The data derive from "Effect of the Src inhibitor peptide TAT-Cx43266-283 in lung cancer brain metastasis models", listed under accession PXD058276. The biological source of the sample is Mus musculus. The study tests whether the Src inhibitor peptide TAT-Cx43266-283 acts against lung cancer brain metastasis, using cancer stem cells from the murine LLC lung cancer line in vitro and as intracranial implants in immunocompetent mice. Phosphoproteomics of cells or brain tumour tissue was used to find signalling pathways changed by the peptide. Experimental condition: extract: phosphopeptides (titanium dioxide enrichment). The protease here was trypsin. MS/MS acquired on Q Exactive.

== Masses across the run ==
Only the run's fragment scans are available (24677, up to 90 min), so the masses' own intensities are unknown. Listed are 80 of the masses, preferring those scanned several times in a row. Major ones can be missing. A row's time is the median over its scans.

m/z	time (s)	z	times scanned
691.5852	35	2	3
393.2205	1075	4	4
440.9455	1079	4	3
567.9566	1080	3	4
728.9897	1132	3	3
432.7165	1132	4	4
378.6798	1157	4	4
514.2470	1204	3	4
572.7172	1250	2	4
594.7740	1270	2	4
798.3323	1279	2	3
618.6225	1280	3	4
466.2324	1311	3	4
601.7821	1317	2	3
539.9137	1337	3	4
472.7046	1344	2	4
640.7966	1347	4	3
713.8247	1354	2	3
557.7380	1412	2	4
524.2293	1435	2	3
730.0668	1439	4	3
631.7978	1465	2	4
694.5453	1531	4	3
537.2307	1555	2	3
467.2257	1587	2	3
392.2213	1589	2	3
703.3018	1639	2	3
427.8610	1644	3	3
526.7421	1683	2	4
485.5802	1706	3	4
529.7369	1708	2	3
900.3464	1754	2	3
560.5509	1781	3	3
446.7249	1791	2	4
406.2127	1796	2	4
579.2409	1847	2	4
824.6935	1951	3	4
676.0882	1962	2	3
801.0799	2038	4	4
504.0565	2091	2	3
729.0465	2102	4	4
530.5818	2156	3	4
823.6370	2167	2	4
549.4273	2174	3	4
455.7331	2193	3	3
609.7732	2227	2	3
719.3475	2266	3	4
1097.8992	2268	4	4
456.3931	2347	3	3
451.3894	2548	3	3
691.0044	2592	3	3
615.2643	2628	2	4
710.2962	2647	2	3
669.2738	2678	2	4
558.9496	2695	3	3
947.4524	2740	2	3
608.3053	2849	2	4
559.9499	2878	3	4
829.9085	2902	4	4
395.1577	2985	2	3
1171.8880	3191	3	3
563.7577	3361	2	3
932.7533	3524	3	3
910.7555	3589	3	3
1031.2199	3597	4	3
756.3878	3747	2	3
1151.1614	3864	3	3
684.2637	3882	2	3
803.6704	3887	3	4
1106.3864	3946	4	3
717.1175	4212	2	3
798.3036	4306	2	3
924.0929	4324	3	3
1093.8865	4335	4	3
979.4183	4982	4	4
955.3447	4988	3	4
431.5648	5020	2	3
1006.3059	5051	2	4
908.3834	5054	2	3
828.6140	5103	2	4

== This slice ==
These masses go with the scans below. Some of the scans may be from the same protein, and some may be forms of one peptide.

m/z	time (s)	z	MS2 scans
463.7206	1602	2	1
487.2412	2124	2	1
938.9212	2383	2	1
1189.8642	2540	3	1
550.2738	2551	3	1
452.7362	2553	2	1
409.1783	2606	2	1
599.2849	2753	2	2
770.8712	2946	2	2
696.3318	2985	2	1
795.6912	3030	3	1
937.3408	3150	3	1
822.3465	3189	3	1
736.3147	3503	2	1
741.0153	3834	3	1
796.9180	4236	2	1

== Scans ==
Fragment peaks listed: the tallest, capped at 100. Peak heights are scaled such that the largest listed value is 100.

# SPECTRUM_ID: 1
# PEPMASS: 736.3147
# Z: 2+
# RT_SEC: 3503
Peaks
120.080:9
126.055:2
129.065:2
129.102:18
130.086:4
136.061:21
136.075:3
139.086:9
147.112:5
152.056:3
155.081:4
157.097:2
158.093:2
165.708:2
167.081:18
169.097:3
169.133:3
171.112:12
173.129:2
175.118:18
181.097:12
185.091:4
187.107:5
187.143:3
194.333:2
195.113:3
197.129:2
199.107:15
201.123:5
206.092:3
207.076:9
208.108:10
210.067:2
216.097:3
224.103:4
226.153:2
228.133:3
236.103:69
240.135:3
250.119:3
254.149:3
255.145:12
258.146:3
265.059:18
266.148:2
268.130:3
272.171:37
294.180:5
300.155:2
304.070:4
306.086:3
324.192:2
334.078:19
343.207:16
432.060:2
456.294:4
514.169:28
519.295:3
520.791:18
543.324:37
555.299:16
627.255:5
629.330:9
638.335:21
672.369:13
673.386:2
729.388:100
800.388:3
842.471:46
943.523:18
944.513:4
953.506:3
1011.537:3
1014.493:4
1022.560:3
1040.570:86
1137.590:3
Assignment: S(+79.97)PS(+79.97)PTLGESLAPR
Posterior probability: 99%
Protein: Pleckstrin homology-like domain family B member 1 (Phldb1, Q6PDH0)
Peak identities:
158.093,y1-NH3
167.081,b2-H3PO4
169.097,int(AP)
171.112,int(LG)
173.129,int(SL-CO)
175.118,y1
181.097,int(PT-H2O)
199.107,int(PT)
201.123,int(SL)
255.145,y2-NH3
265.059,b2
272.171,y2
300.155,int(LGE)
334.078,b3-H3PO4
343.207,y3
432.060,b3
456.294,y4
520.791,y10²⁺
543.324,y5
555.299,y11-H3PO4²⁺
672.369,y6
729.388,y7
842.471,y8
943.523,y9
1022.560,y10-H2O
1040.570,y10

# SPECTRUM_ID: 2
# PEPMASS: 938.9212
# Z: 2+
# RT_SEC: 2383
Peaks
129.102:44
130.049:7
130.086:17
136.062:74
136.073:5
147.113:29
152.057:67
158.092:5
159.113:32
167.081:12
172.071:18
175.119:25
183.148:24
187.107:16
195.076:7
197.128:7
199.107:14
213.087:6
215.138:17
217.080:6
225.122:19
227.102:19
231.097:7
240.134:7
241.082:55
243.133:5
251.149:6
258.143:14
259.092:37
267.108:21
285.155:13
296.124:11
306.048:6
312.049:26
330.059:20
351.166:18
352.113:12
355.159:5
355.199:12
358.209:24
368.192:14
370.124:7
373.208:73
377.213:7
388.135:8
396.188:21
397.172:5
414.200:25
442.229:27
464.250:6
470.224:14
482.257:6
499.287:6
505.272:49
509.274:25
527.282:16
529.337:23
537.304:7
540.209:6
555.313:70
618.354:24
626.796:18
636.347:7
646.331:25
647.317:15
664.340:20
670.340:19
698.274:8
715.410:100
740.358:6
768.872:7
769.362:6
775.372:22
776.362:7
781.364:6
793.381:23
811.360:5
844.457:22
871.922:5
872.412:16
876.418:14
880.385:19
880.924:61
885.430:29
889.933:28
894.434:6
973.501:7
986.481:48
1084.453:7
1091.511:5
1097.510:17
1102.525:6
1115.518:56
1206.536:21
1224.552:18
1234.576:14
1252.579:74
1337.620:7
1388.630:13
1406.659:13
Assignment: ELGNIHETSQDLS(+79.97)PEK
Posterior probability: 99%
Protein: Disks large-associated protein 5 (Dlgap5, Q8K4R9)
Peak identities:
129.102,y1-H2O
130.086,y1-NH3
147.113,y1
172.071,int(GN)
199.107,int(PE-CO)
213.087,int(ET-H2O)
215.138,a2
225.122,b2-H2O
227.102,int(PE)
231.097,int(ET)
243.133,b2
251.149,int(IH)
258.143,y2-H2O
267.108,int(HE)
285.155,int(LGN)
355.199,y3-H2O
373.208,y3
396.188,b4-H2O
397.172,b4-NH3
414.200,b4
442.229,y4-H3PO4
499.287,a5
509.274,b5-H2O
527.282,b5
540.209,y4
555.313,y5-H3PO4
626.796,y11-H3PO4²⁺
636.347,a6
646.331,b6-H2O
647.317,b6-NH3
664.340,b6
670.340,y6-H3PO4
740.358,y13-H3PO4²⁺
768.872,y14-H3PO4²⁺
775.372,b7-H2O
776.362,b7-NH3
793.381,b7
876.418,b8-H2O
885.430,y8-H3PO4
889.933,prec-H3PO4²⁺
894.434,b8
986.481,y9-H3PO4
1084.453,y9
1091.511,b10-H2O
1115.518,y10-H3PO4
1206.536,b11-H2O
1224.552,b11
1252.579,y11-H3PO4
1337.620,b12
1406.659,b13-H3PO4

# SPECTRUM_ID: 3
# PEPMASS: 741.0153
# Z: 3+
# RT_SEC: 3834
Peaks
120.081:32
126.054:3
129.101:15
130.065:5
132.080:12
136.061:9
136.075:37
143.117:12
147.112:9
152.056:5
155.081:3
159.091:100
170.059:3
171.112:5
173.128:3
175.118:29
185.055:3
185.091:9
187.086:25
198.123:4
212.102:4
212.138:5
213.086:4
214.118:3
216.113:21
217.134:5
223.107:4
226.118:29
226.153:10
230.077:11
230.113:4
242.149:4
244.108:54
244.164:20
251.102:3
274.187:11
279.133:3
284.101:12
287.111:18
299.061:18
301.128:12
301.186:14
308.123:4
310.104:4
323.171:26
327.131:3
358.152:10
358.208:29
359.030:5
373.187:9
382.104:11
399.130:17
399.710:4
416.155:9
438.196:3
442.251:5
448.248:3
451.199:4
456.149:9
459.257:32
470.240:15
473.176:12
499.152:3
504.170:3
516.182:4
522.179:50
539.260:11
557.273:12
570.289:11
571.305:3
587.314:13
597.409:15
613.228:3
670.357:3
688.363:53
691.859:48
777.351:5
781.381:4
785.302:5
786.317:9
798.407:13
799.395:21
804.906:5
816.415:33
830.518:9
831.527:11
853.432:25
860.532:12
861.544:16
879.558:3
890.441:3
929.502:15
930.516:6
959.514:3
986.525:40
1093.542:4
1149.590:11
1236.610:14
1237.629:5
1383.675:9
Assignment: unidentified

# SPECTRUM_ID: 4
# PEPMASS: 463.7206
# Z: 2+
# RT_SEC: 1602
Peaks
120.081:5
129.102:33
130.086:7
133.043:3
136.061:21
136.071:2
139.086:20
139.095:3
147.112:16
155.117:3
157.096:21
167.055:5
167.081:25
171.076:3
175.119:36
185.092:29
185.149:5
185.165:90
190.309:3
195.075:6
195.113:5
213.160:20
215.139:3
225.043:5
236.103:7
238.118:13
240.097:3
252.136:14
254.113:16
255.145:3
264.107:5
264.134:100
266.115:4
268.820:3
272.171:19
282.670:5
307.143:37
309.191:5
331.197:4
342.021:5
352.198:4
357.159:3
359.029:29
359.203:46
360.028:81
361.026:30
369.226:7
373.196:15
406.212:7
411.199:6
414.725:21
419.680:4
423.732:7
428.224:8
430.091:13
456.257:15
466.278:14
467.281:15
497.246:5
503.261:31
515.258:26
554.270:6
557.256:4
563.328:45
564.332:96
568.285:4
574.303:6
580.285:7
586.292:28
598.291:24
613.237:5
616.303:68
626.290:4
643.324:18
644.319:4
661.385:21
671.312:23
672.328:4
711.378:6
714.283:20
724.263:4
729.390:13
Assignment: VLTSS(+79.97)PSR
Posterior probability: 85%
Alternative assignments: VLTS(+79.97)SPSR (prob. 10%)
Localization is not certain.
Protein: Pleckstrin homology-like domain family B member 1 (Phldb1, Q6PDH0)
Peak identities for the first candidate:
175.119,y1
185.165,a2
213.160,b2
359.203,y3
428.224,y4-H3PO4
515.258,y5-H3PO4
613.237,y5
616.303,y6-H3PO4
714.283,y6
729.390,y7-H3PO4

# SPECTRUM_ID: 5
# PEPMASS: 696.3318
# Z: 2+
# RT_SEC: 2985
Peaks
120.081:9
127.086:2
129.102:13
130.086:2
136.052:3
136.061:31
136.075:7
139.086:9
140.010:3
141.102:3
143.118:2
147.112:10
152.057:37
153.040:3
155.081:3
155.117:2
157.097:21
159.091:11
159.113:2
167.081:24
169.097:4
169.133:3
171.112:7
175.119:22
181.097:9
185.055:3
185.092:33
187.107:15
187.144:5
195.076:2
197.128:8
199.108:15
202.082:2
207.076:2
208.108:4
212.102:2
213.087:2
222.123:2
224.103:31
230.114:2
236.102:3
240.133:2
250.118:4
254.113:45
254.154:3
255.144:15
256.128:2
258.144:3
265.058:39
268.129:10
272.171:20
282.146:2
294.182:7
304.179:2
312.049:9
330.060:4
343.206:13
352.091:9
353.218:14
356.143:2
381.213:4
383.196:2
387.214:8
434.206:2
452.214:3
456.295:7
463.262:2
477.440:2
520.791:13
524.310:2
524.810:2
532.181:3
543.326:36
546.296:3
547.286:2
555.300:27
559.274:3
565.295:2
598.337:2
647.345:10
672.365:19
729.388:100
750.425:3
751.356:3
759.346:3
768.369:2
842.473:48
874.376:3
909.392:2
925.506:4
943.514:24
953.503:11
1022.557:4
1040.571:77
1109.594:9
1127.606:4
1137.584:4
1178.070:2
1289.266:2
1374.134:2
Against scan 1, the neutral mass is about 79.97 Da lighter. Recurring here: that scan's y4, y5, y6, y7, y8, y9, y10 and y10²⁺. Moved by the same mass: that scan's b2 to 185.092, b3 to 352.091.
Assignment: SPS(+79.97)PTLGESLAPR
Posterior probability: 65%
Alternative assignments: S(+79.97)PSPTLGESLAPR (prob. 35%)
Localization is not certain.
Protein: Pleckstrin homology-like domain family B member 1 (Phldb1, Q6PDH0)
Peak identities for the first candidate:
141.102,int(AP-CO)
143.118,int(LG-CO)
157.097,a2
167.081,b2-H2O
169.097,int(AP)
171.112,int(LG)
175.119,y1
181.097,int(PT-H2O)
185.092,b2
199.108,int(PT)
254.113,b3-H3PO4
255.144,y2-NH3
265.058,int(PS(+79.97))
272.171,y2
343.206,y3
352.091,b3
452.214,b5-H3PO4
456.295,y4
463.262,y9-H2O²⁺
520.791,y10²⁺
532.181,b5-H2O
543.326,y5
555.300,y11-H3PO4²⁺
565.295,b6-H3PO4
647.345,prec-H3PO4²⁺
672.365,y6
729.388,y7
751.356,b8-H3PO4
842.473,y8
925.506,y9-H2O
943.514,y9
1022.557,y10-H2O
1040.571,y10
1109.594,y11-H3PO4

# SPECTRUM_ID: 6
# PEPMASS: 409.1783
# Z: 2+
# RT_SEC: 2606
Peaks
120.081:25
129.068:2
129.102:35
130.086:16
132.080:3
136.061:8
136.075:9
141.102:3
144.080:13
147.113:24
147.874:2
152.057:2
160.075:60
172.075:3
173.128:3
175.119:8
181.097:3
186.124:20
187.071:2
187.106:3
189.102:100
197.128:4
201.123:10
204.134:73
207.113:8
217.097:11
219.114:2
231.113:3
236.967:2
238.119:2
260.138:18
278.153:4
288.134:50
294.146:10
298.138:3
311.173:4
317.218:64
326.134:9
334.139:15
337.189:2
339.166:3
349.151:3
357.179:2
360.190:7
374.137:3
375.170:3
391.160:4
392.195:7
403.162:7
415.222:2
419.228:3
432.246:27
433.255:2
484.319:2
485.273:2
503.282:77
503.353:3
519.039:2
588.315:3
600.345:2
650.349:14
Assignment: S(+79.97)FADIGK
Posterior probability: 99%
Protein: Sodium-driven chloride bicarbonate exchanger (Slc4a10, Q5DTL9) (or a close relative)
Peak identities:
120.081,imm. F
129.102,y1-H2O
130.086,y1-NH3
147.113,y1
186.124,y2-H2O
187.071,int(AD)
187.106,y2-NH3
204.134,y2
217.097,b2-H3PO4
219.114,int(FA)
288.134,b3-H3PO4
317.218,y3
334.139,int(FAD)
357.179,int(ADIG)
360.190,prec-H3PO4²⁺
403.162,b4-H3PO4
415.222,y4-NH3
432.246,y4
485.273,y5-H2O
503.282,y5
650.349,y6

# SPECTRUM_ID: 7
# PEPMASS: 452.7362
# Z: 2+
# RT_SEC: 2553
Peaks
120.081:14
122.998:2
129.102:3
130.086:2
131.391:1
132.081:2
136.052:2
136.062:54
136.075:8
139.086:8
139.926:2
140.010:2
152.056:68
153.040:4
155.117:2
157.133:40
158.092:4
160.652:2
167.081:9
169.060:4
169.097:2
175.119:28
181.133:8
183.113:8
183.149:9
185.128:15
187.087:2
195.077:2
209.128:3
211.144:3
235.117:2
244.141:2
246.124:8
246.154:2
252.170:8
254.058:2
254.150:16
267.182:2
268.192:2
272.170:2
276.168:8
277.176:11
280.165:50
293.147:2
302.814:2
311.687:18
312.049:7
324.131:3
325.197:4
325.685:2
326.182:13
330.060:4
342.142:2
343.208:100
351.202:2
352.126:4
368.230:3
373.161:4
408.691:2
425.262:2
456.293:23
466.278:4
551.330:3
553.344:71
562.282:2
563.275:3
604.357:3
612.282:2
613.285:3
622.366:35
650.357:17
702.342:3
Assignment: ALS(+79.97)PLPAR
Posterior probability: 99%
Protein: Pleckstrin homology-like domain family B member 1 (Phldb1, Q6PDH0)
Peak identities:
157.133,a2
158.092,y1-NH3
169.097,int(PA)
175.119,y1
183.149,int(PL-CO)
185.128,b2
211.144,int(PL)
246.154,y2
254.150,b3-H3PO4
277.176,y5²⁺
311.687,y6-H3PO4²⁺
324.131,a3
325.197,y3-H2O
326.182,y3-NH3
343.208,y3
351.202,b4-H3PO4
352.126,b3
368.230,y7-H3PO4²⁺
456.293,y4
553.344,y5
622.366,y6-H3PO4

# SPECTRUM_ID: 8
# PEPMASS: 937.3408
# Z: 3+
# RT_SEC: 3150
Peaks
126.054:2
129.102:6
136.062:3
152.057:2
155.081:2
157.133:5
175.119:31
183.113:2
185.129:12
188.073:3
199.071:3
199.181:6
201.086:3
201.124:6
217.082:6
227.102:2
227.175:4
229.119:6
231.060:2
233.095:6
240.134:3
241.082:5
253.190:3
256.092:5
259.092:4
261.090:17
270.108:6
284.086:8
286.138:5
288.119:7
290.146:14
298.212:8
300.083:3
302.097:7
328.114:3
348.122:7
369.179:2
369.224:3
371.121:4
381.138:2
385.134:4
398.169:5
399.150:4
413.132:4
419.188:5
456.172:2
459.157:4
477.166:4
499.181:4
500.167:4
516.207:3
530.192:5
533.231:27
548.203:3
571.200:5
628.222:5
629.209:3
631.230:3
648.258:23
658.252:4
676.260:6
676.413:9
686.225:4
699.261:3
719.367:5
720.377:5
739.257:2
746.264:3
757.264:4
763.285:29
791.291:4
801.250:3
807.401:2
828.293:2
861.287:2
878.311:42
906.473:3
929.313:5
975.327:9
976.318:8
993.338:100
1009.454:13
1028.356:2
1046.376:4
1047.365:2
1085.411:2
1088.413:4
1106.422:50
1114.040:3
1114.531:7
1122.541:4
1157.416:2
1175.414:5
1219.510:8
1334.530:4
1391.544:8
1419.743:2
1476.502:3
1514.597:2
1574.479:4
Assignment: no confident match

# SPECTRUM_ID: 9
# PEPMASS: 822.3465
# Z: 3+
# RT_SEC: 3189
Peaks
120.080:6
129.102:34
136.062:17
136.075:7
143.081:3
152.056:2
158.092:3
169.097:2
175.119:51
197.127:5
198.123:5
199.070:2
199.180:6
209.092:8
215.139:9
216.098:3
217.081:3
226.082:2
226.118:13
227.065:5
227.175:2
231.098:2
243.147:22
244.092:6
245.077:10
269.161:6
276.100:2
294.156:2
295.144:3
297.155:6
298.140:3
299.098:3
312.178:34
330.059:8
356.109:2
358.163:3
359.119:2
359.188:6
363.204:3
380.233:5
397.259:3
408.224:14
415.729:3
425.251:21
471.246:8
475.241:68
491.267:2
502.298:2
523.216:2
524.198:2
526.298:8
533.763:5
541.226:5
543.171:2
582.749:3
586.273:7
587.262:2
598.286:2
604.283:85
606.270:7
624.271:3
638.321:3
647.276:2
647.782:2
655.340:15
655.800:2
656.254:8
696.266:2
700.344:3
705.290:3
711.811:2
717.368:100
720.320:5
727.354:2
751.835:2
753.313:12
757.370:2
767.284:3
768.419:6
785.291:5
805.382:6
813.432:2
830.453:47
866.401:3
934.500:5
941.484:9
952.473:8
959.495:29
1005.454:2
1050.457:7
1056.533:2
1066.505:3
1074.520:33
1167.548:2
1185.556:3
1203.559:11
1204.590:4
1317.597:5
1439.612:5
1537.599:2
Assignment: KNS(+79.97)ITEIS(+79.97)DNEDELLEYHR
Posterior probability: 90%
Alternative assignments: KNSIT(+79.97)EIS(+79.97)DNEDELLEYHR (prob. 5%)
Localization is not certain.
Protein: Pleckstrin homology-like domain family B member 1 (Phldb1, Q6PDH0)
Peak identities for the first candidate:
136.075,imm. Y
158.092,y1-NH3
175.119,y1
197.127,int(IT-H2O)
199.180,int(LL-CO)
215.139,int(IT)
216.098,int(NE-CO)
217.081,int(ED-CO)
226.082,int(NE-H2O)
226.118,b2-NH3
227.065,int(ED-H2O)
227.175,int(LL)
231.098,int(TE)
243.147,b2
244.092,int(NE)
245.077,int(ED)
312.178,y2
358.163,int(DEL)
359.119,int(DNE)
359.188,y5²⁺
415.729,y6²⁺
425.251,b4-H3PO4
471.246,y7-H2O²⁺
475.241,y3
526.298,b5-H3PO4
582.749,b10-H3PO4²⁺
586.273,y4-H2O
587.262,y4-NH3
604.283,y4
606.270,b5-H2O
624.271,b5
647.276,b11-H3PO4²⁺
647.782,b11-H3PO4²⁺ 13C
655.340,b6-H3PO4
696.266,b11²⁺
700.344,y5-NH3
717.368,y5
753.313,b6
768.419,b7-H3PO4
813.432,y6-NH3
830.453,y6
866.401,b7
941.484,y7-H2O
959.495,y7
1050.457,b9-H3PO4
1074.520,y8
1185.556,y9-H2O
1203.559,y9
1317.597,y10
1537.599,b13-H3PO4

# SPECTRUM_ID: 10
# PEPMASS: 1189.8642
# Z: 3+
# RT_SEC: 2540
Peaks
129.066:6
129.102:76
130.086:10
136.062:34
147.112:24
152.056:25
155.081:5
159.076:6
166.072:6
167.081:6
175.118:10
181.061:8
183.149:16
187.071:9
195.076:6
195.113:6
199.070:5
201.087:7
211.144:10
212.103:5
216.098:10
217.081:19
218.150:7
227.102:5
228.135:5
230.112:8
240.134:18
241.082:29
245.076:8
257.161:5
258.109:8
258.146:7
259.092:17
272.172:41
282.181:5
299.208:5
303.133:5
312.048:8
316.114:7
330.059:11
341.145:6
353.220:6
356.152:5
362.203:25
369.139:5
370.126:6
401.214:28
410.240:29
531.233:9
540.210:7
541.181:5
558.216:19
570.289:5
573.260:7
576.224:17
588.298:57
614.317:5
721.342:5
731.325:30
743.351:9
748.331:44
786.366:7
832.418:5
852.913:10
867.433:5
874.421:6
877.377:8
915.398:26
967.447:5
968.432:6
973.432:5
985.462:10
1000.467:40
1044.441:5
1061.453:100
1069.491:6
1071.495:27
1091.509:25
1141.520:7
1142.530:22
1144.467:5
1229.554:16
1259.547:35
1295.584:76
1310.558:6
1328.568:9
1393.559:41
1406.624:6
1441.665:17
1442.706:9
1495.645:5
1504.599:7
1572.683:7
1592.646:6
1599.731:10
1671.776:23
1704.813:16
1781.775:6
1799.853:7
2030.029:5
Assignment: KVEEGAEGDGVASNTQVQASALS(+79.97)PTPSEC(+57.02)PESQK
Posterior probability: 99%
Protein: Opioid growth factor receptor (Ogfr, Q99PG2)
Peak identities:
129.102,y1-H2O
130.086,y1-NH3
147.112,y1
211.144,b2-NH3
212.103,int(ASA-H2O)
228.135,int(GVA)
230.112,int(ASA)
257.161,y2-H2O
258.109,int(EGA)
258.146,y2-NH3
316.114,int(EEG)
362.203,y3
531.233,y9²⁺
570.289,y5-H2O
588.298,y5
614.317,b6
721.342,y13-H3PO4²⁺
743.351,b7
748.331,y6
877.377,y7
915.398,b9
1044.441,y9-NH3
1061.453,y9
1071.495,b11
1142.530,b12
1229.554,b13
1259.547,y11
1328.568,y12-H3PO4
1441.665,y13-H3PO4
1572.683,b16
1592.646,y14-H2O
1599.731,y15-H3PO4
1671.776,b17
1799.853,b18

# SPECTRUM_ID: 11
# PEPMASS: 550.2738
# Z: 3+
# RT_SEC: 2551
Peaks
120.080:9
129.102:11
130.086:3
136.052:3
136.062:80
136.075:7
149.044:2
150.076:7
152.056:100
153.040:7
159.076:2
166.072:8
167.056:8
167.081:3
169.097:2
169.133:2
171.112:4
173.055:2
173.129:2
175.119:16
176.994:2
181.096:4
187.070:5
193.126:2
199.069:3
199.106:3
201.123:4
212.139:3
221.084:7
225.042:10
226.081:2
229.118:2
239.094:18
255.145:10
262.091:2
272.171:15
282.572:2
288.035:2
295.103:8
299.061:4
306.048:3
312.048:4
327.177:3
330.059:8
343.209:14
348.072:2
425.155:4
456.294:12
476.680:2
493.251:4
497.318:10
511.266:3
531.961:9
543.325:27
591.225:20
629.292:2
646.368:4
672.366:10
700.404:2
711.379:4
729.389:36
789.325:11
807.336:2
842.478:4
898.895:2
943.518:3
Compared with scan 1, the neutral mass is about 177.18 Da heavier. The peaks in common include scan 1's y2, y3, y4, y5, y6, y7, y8 and y9.
Assignment: TRS(+79.97)PSPTLGESLAPR
Posterior probability: 85%
Alternative assignments: T(+79.97)RSPSPTLGESLAPR (prob. 10%)
Localization is not certain.
Protein: Pleckstrin homology-like domain family B member 1 (Phldb1, Q6PDH0)
Peak identities for the first candidate:
175.119,y1
255.145,y2-NH3
272.171,y2
327.177,b3-H3PO4
343.209,y3
425.155,b3
456.294,y4
511.266,b5-H3PO4
543.325,y5
591.225,b5-H2O
672.366,y6
711.379,y7-H2O
729.389,y7
789.325,b7-H2O
807.336,b7
842.478,y8
943.518,y9

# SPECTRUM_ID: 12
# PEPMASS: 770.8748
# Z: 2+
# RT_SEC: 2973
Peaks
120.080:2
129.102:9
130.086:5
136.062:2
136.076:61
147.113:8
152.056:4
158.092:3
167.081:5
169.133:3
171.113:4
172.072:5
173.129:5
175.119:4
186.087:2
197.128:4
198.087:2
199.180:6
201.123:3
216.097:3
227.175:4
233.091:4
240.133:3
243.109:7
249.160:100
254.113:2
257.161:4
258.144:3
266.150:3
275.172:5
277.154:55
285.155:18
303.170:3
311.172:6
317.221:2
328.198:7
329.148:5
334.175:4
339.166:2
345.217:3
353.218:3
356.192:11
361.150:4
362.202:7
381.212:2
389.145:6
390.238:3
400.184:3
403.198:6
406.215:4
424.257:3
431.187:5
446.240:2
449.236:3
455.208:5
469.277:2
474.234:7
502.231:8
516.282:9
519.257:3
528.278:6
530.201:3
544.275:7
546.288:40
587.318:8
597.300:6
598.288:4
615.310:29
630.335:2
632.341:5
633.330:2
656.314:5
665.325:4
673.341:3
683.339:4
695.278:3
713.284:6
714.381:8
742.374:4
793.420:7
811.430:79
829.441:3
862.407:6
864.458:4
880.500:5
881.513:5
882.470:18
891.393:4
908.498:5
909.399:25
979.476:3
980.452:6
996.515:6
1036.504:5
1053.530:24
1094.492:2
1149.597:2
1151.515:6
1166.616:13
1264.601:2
Assignment: YLLGNAPVS(+79.97)PSSQK
Posterior probability: 99%
Protein: Telomeric repeat-binding factor 2-interacting protein 1 (Terf2ip, Q91VL8)
Peak identities:
129.102,y1-H2O
130.086,y1-NH3
136.076,imm. Y
147.113,y1
158.092,int(NA-CO)
169.133,int(PV-CO)
171.113,int(LG)
172.072,int(GN)
186.087,int(NA)
197.128,int(PV)
198.087,int(SQ-H2O)
199.180,int(LL-CO)
216.097,int(SQ)
227.175,int(LL)
243.109,int(GNA)
249.160,a2
257.161,y2-H2O
258.144,y2-NH3
275.172,y2
277.154,b2
285.155,int(LGN)
356.192,int(LGNA)
362.202,y3
390.238,b3
400.184,int(PSSQ)
406.215,y8-H3PO4²⁺
449.236,y4
455.208,y8²⁺
528.278,y5-H2O
544.275,b5-NH3
546.288,y5
615.310,b6-NH3
632.341,b6
695.278,y6-H2O
713.284,y6
714.381,y7-H3PO4
811.430,b8-NH3
882.470,y9-H3PO4
891.393,y8-H2O
909.399,y8
980.452,y9
996.515,y10-H3PO4
1053.530,y11-H3PO4
1094.492,y10
1151.515,y11
1166.616,y12-H3PO4
1264.601,y12

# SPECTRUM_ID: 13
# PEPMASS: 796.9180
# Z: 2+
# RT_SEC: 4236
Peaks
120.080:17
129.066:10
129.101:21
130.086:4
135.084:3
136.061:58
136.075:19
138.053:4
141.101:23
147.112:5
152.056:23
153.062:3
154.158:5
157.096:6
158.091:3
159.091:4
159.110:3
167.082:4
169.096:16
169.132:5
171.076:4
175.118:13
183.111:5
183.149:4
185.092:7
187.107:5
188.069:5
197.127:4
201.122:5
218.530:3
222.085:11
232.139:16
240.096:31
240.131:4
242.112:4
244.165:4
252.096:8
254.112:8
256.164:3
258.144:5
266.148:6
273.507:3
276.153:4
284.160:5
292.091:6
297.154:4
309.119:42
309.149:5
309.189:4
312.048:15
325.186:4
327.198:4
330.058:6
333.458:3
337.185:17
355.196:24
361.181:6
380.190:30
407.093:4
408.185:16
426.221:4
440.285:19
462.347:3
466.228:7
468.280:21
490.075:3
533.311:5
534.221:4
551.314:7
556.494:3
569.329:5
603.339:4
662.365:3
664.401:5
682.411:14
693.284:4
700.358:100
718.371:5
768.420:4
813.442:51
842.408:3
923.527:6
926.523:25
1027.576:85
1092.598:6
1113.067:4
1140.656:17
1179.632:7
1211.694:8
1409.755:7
Assignment: LST(+79.97)AITLLPLEEGR
Posterior probability: 75%
Alternative assignments: LS(+79.97)TAITLLPLEEGR (prob. 20%)
Localization is not certain.
Protein: Pleckstrin homology-like domain family B member 1 (Phldb1, Q6PDH0)
Peak identities for the first candidate:
158.091,y1-NH3
175.118,y1
183.111,b2-H2O
201.122,b2
232.139,y2
284.160,b3-H3PO4
355.196,b4-H3PO4
361.181,y3
468.280,b5-H3PO4
569.329,b6-H3PO4
682.411,b7-H3PO4
700.358,y6
813.442,y7
926.523,y8
1027.576,y9
1140.656,y10
1211.694,y11

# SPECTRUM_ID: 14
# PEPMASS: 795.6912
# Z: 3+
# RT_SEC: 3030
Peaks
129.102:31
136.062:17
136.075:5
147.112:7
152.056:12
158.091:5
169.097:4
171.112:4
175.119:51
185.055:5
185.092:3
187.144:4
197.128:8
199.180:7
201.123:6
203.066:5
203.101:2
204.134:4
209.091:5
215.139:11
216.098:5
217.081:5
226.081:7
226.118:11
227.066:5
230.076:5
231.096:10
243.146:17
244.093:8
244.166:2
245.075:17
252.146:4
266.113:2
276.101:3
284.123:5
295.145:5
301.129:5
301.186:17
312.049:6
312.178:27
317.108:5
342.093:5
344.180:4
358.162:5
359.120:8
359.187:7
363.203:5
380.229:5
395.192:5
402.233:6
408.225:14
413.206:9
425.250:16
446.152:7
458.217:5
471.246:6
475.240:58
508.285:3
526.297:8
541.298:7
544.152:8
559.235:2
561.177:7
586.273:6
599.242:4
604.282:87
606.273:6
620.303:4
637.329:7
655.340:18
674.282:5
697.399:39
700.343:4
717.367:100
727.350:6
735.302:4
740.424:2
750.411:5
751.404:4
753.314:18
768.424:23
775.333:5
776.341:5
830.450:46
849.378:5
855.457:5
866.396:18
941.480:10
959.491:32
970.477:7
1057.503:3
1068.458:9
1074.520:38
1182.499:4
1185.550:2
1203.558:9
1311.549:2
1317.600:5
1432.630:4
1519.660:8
Relative to scan 9, the neutral mass is about 79.97 Da lighter. The peaks in common include scan 9's y4, y5, y5²⁺, y6, y7, y8, y9 and y10.
Assignment: KNS(+79.97)ITEISDNEDELLEYHR
Posterior probability: 90%
Alternative assignments: KNSIT(+79.97)EISDNEDELLEYHR (prob. 5%)
Localization is not certain.
Protein: Pleckstrin homology-like domain family B member 1 (Phldb1, Q6PDH0)
Peak identities for the first candidate:
136.075,imm. Y
158.091,y1-NH3
175.119,y1
185.055,int(SD-H2O)
187.144,int(IT-CO)
197.128,int(IT-H2O)
201.123,int(IS)
203.066,int(SD)
203.101,int(TE-CO)
215.139,int(IT)
216.098,int(NE-CO)
217.081,int(ED-CO)
226.081,int(NE-H2O)
226.118,b2-NH3
227.066,int(ED-H2O)
230.076,int(DN)
231.096,int(TE)
243.146,b2
244.093,int(NE)
245.075,int(ED)
301.129,int(YH)
312.178,y2
317.108,int(SDN)
344.180,int(ITE)
358.162,int(DEL)
359.120,int(DNE)
359.187,y5²⁺
425.250,b4-H3PO4
446.152,int(SDNE)
458.217,y3-NH3
471.246,y7-H2O²⁺
475.240,y3
526.297,b5-H3PO4
586.273,y4-H2O
604.282,y4
655.340,b6-H3PO4
700.343,y5-NH3
717.367,y5
735.302,b6-H2O
753.314,b6
768.424,b7-H3PO4
830.450,y6
849.378,b7-NH3
855.457,b8-H3PO4
866.396,b7
941.480,y7-H2O
959.491,y7
970.477,b9-H3PO4
1068.458,b9
1074.520,y8
1182.499,b10
1185.550,y9-H2O
1203.558,y9
1311.549,b11
1317.600,y10
1432.630,y11
1519.660,y12

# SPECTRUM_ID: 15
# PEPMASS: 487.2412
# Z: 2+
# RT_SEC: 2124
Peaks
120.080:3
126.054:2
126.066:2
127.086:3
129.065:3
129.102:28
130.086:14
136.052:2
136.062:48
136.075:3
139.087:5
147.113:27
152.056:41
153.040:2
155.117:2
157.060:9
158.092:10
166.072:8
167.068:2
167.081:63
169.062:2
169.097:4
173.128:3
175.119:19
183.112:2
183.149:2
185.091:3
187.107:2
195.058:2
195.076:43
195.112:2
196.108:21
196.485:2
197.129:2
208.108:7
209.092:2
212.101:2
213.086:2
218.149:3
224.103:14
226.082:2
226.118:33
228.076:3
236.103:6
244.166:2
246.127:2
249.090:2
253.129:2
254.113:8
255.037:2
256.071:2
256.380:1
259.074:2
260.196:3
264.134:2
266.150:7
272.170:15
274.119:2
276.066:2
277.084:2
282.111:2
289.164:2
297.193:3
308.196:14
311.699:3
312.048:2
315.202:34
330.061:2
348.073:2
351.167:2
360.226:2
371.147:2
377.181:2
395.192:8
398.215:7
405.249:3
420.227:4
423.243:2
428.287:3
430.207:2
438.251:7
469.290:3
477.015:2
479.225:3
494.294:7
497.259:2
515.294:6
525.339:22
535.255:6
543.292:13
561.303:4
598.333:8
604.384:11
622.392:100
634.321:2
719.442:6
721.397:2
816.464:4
Assignment: SS(+79.97)PPPLPAK
Posterior probability: 85%
Alternative assignments: S(+79.97)SPPPLPAK (prob. 15%)
Localization is not certain.
Protein: Pleckstrin homology-like domain family B member 1 (Phldb1, Q6PDH0)
Peak identities for the first candidate:
129.102,y1-H2O
130.086,y1-NH3
147.113,y1
157.060,b2-H3PO4
218.149,y2
254.113,b3-H3PO4
255.037,b2
297.193,y3-H2O
308.196,int(PPL)
311.699,y6²⁺
315.202,y3
351.167,b4-H3PO4
360.226,y7²⁺
405.249,int(PPPL)
428.287,y4
438.251,prec-H3PO4²⁺
525.339,y5
561.303,b6-H3PO4
622.392,y6
719.442,y7

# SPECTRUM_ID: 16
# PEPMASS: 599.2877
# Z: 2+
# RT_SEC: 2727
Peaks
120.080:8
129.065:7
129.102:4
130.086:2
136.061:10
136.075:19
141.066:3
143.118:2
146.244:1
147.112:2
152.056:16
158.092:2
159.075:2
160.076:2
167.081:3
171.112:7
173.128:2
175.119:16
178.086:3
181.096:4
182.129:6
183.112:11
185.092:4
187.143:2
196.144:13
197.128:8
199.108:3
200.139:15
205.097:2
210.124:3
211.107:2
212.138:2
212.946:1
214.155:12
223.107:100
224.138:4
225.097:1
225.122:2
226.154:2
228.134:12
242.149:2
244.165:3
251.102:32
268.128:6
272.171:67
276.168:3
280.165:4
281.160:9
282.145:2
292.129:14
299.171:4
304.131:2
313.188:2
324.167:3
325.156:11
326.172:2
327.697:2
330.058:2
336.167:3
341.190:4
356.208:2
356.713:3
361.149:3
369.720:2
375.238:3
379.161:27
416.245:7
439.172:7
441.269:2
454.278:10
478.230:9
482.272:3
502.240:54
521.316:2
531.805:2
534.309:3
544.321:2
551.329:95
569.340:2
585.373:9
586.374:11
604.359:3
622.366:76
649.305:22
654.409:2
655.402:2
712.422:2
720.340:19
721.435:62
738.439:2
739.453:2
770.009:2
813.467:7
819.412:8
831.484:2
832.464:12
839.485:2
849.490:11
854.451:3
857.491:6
Assignment: SYQVAPLS(+79.97)PR
Posterior probability: 99%
Protein: Disks large-associated protein 5 (Dlgap5, Q8K4R9)
Peak identities:
136.075,imm. Y
143.118,int(VA-CO)
158.092,y1-NH3
171.112,int(VA)
175.119,y1
200.139,int(QV-CO)
223.107,a2
228.134,int(QV)
251.102,b2
272.171,y2
276.168,y5-H3PO4²⁺
292.129,int(YQ)
299.171,int(QVA)
325.156,y5²⁺
341.190,y3-H3PO4
361.149,b3-H2O
379.161,b3
439.172,y3
454.278,y4-H3PO4
478.230,b4
551.329,y5-H3PO4
622.366,y6-H3PO4
649.305,y5
720.340,y6
721.435,y7-H3PO4
819.412,y7
849.490,y8-H3PO4

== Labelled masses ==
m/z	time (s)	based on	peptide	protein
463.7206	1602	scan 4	VLTSS(+79.97)PSR (site uncertain)	Phldb1
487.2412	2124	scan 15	SS(+79.97)PPPLPAK (site uncertain)	Phldb1
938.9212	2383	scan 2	ELGNIHETSQDLS(+79.97)PEK	Dlgap5
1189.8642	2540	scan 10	KVEEGAEGDGVASNTQVQASALS(+79.97)PTPSEC(+57.02)PESQK	Ogfr
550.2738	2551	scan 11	TRS(+79.97)PSPTLGESLAPR (site uncertain)	Phldb1
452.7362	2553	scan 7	ALS(+79.97)PLPAR	Phldb1
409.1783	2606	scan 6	S(+79.97)FADIGK	Slc4a10 (or a close relative)
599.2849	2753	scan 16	SYQVAPLS(+79.97)PR	Dlgap5
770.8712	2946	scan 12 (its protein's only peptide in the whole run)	YLLGNAPVS(+79.97)PSSQK	Terf2ip (rests on one peptide)
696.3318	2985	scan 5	SPS(+79.97)PTLGESLAPR (site uncertain)	Phldb1
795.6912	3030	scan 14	KNS(+79.97)ITEISDNEDELLEYHR (site uncertain)	Phldb1
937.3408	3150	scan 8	no label	-
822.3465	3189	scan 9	KNS(+79.97)ITEIS(+79.97)DNEDELLEYHR (site uncertain)	Phldb1
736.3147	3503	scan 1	S(+79.97)PS(+79.97)PTLGESLAPR	Phldb1
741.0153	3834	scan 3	no label	-
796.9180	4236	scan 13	LST(+79.97)AITLLPLEEGR (site uncertain)	Phldb1

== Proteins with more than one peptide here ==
- Scans 1, 4, 5, 7, 9, 11, 13, 14 and 15: 7 peptides of Pleckstrin homology-like domain family B member 1 (Phldb1, Q6PDH0). These scans cover residues 50-63, 416-423, 470-477, 518-532, 578-596 and 950-958 of its 1371 residues.
- Scans 2 and 16: 2 peptides of Disks large-associated protein 5 (Dlgap5, Q8K4R9). These scans cover residues 58-73 and 321-330 of its 808 residues.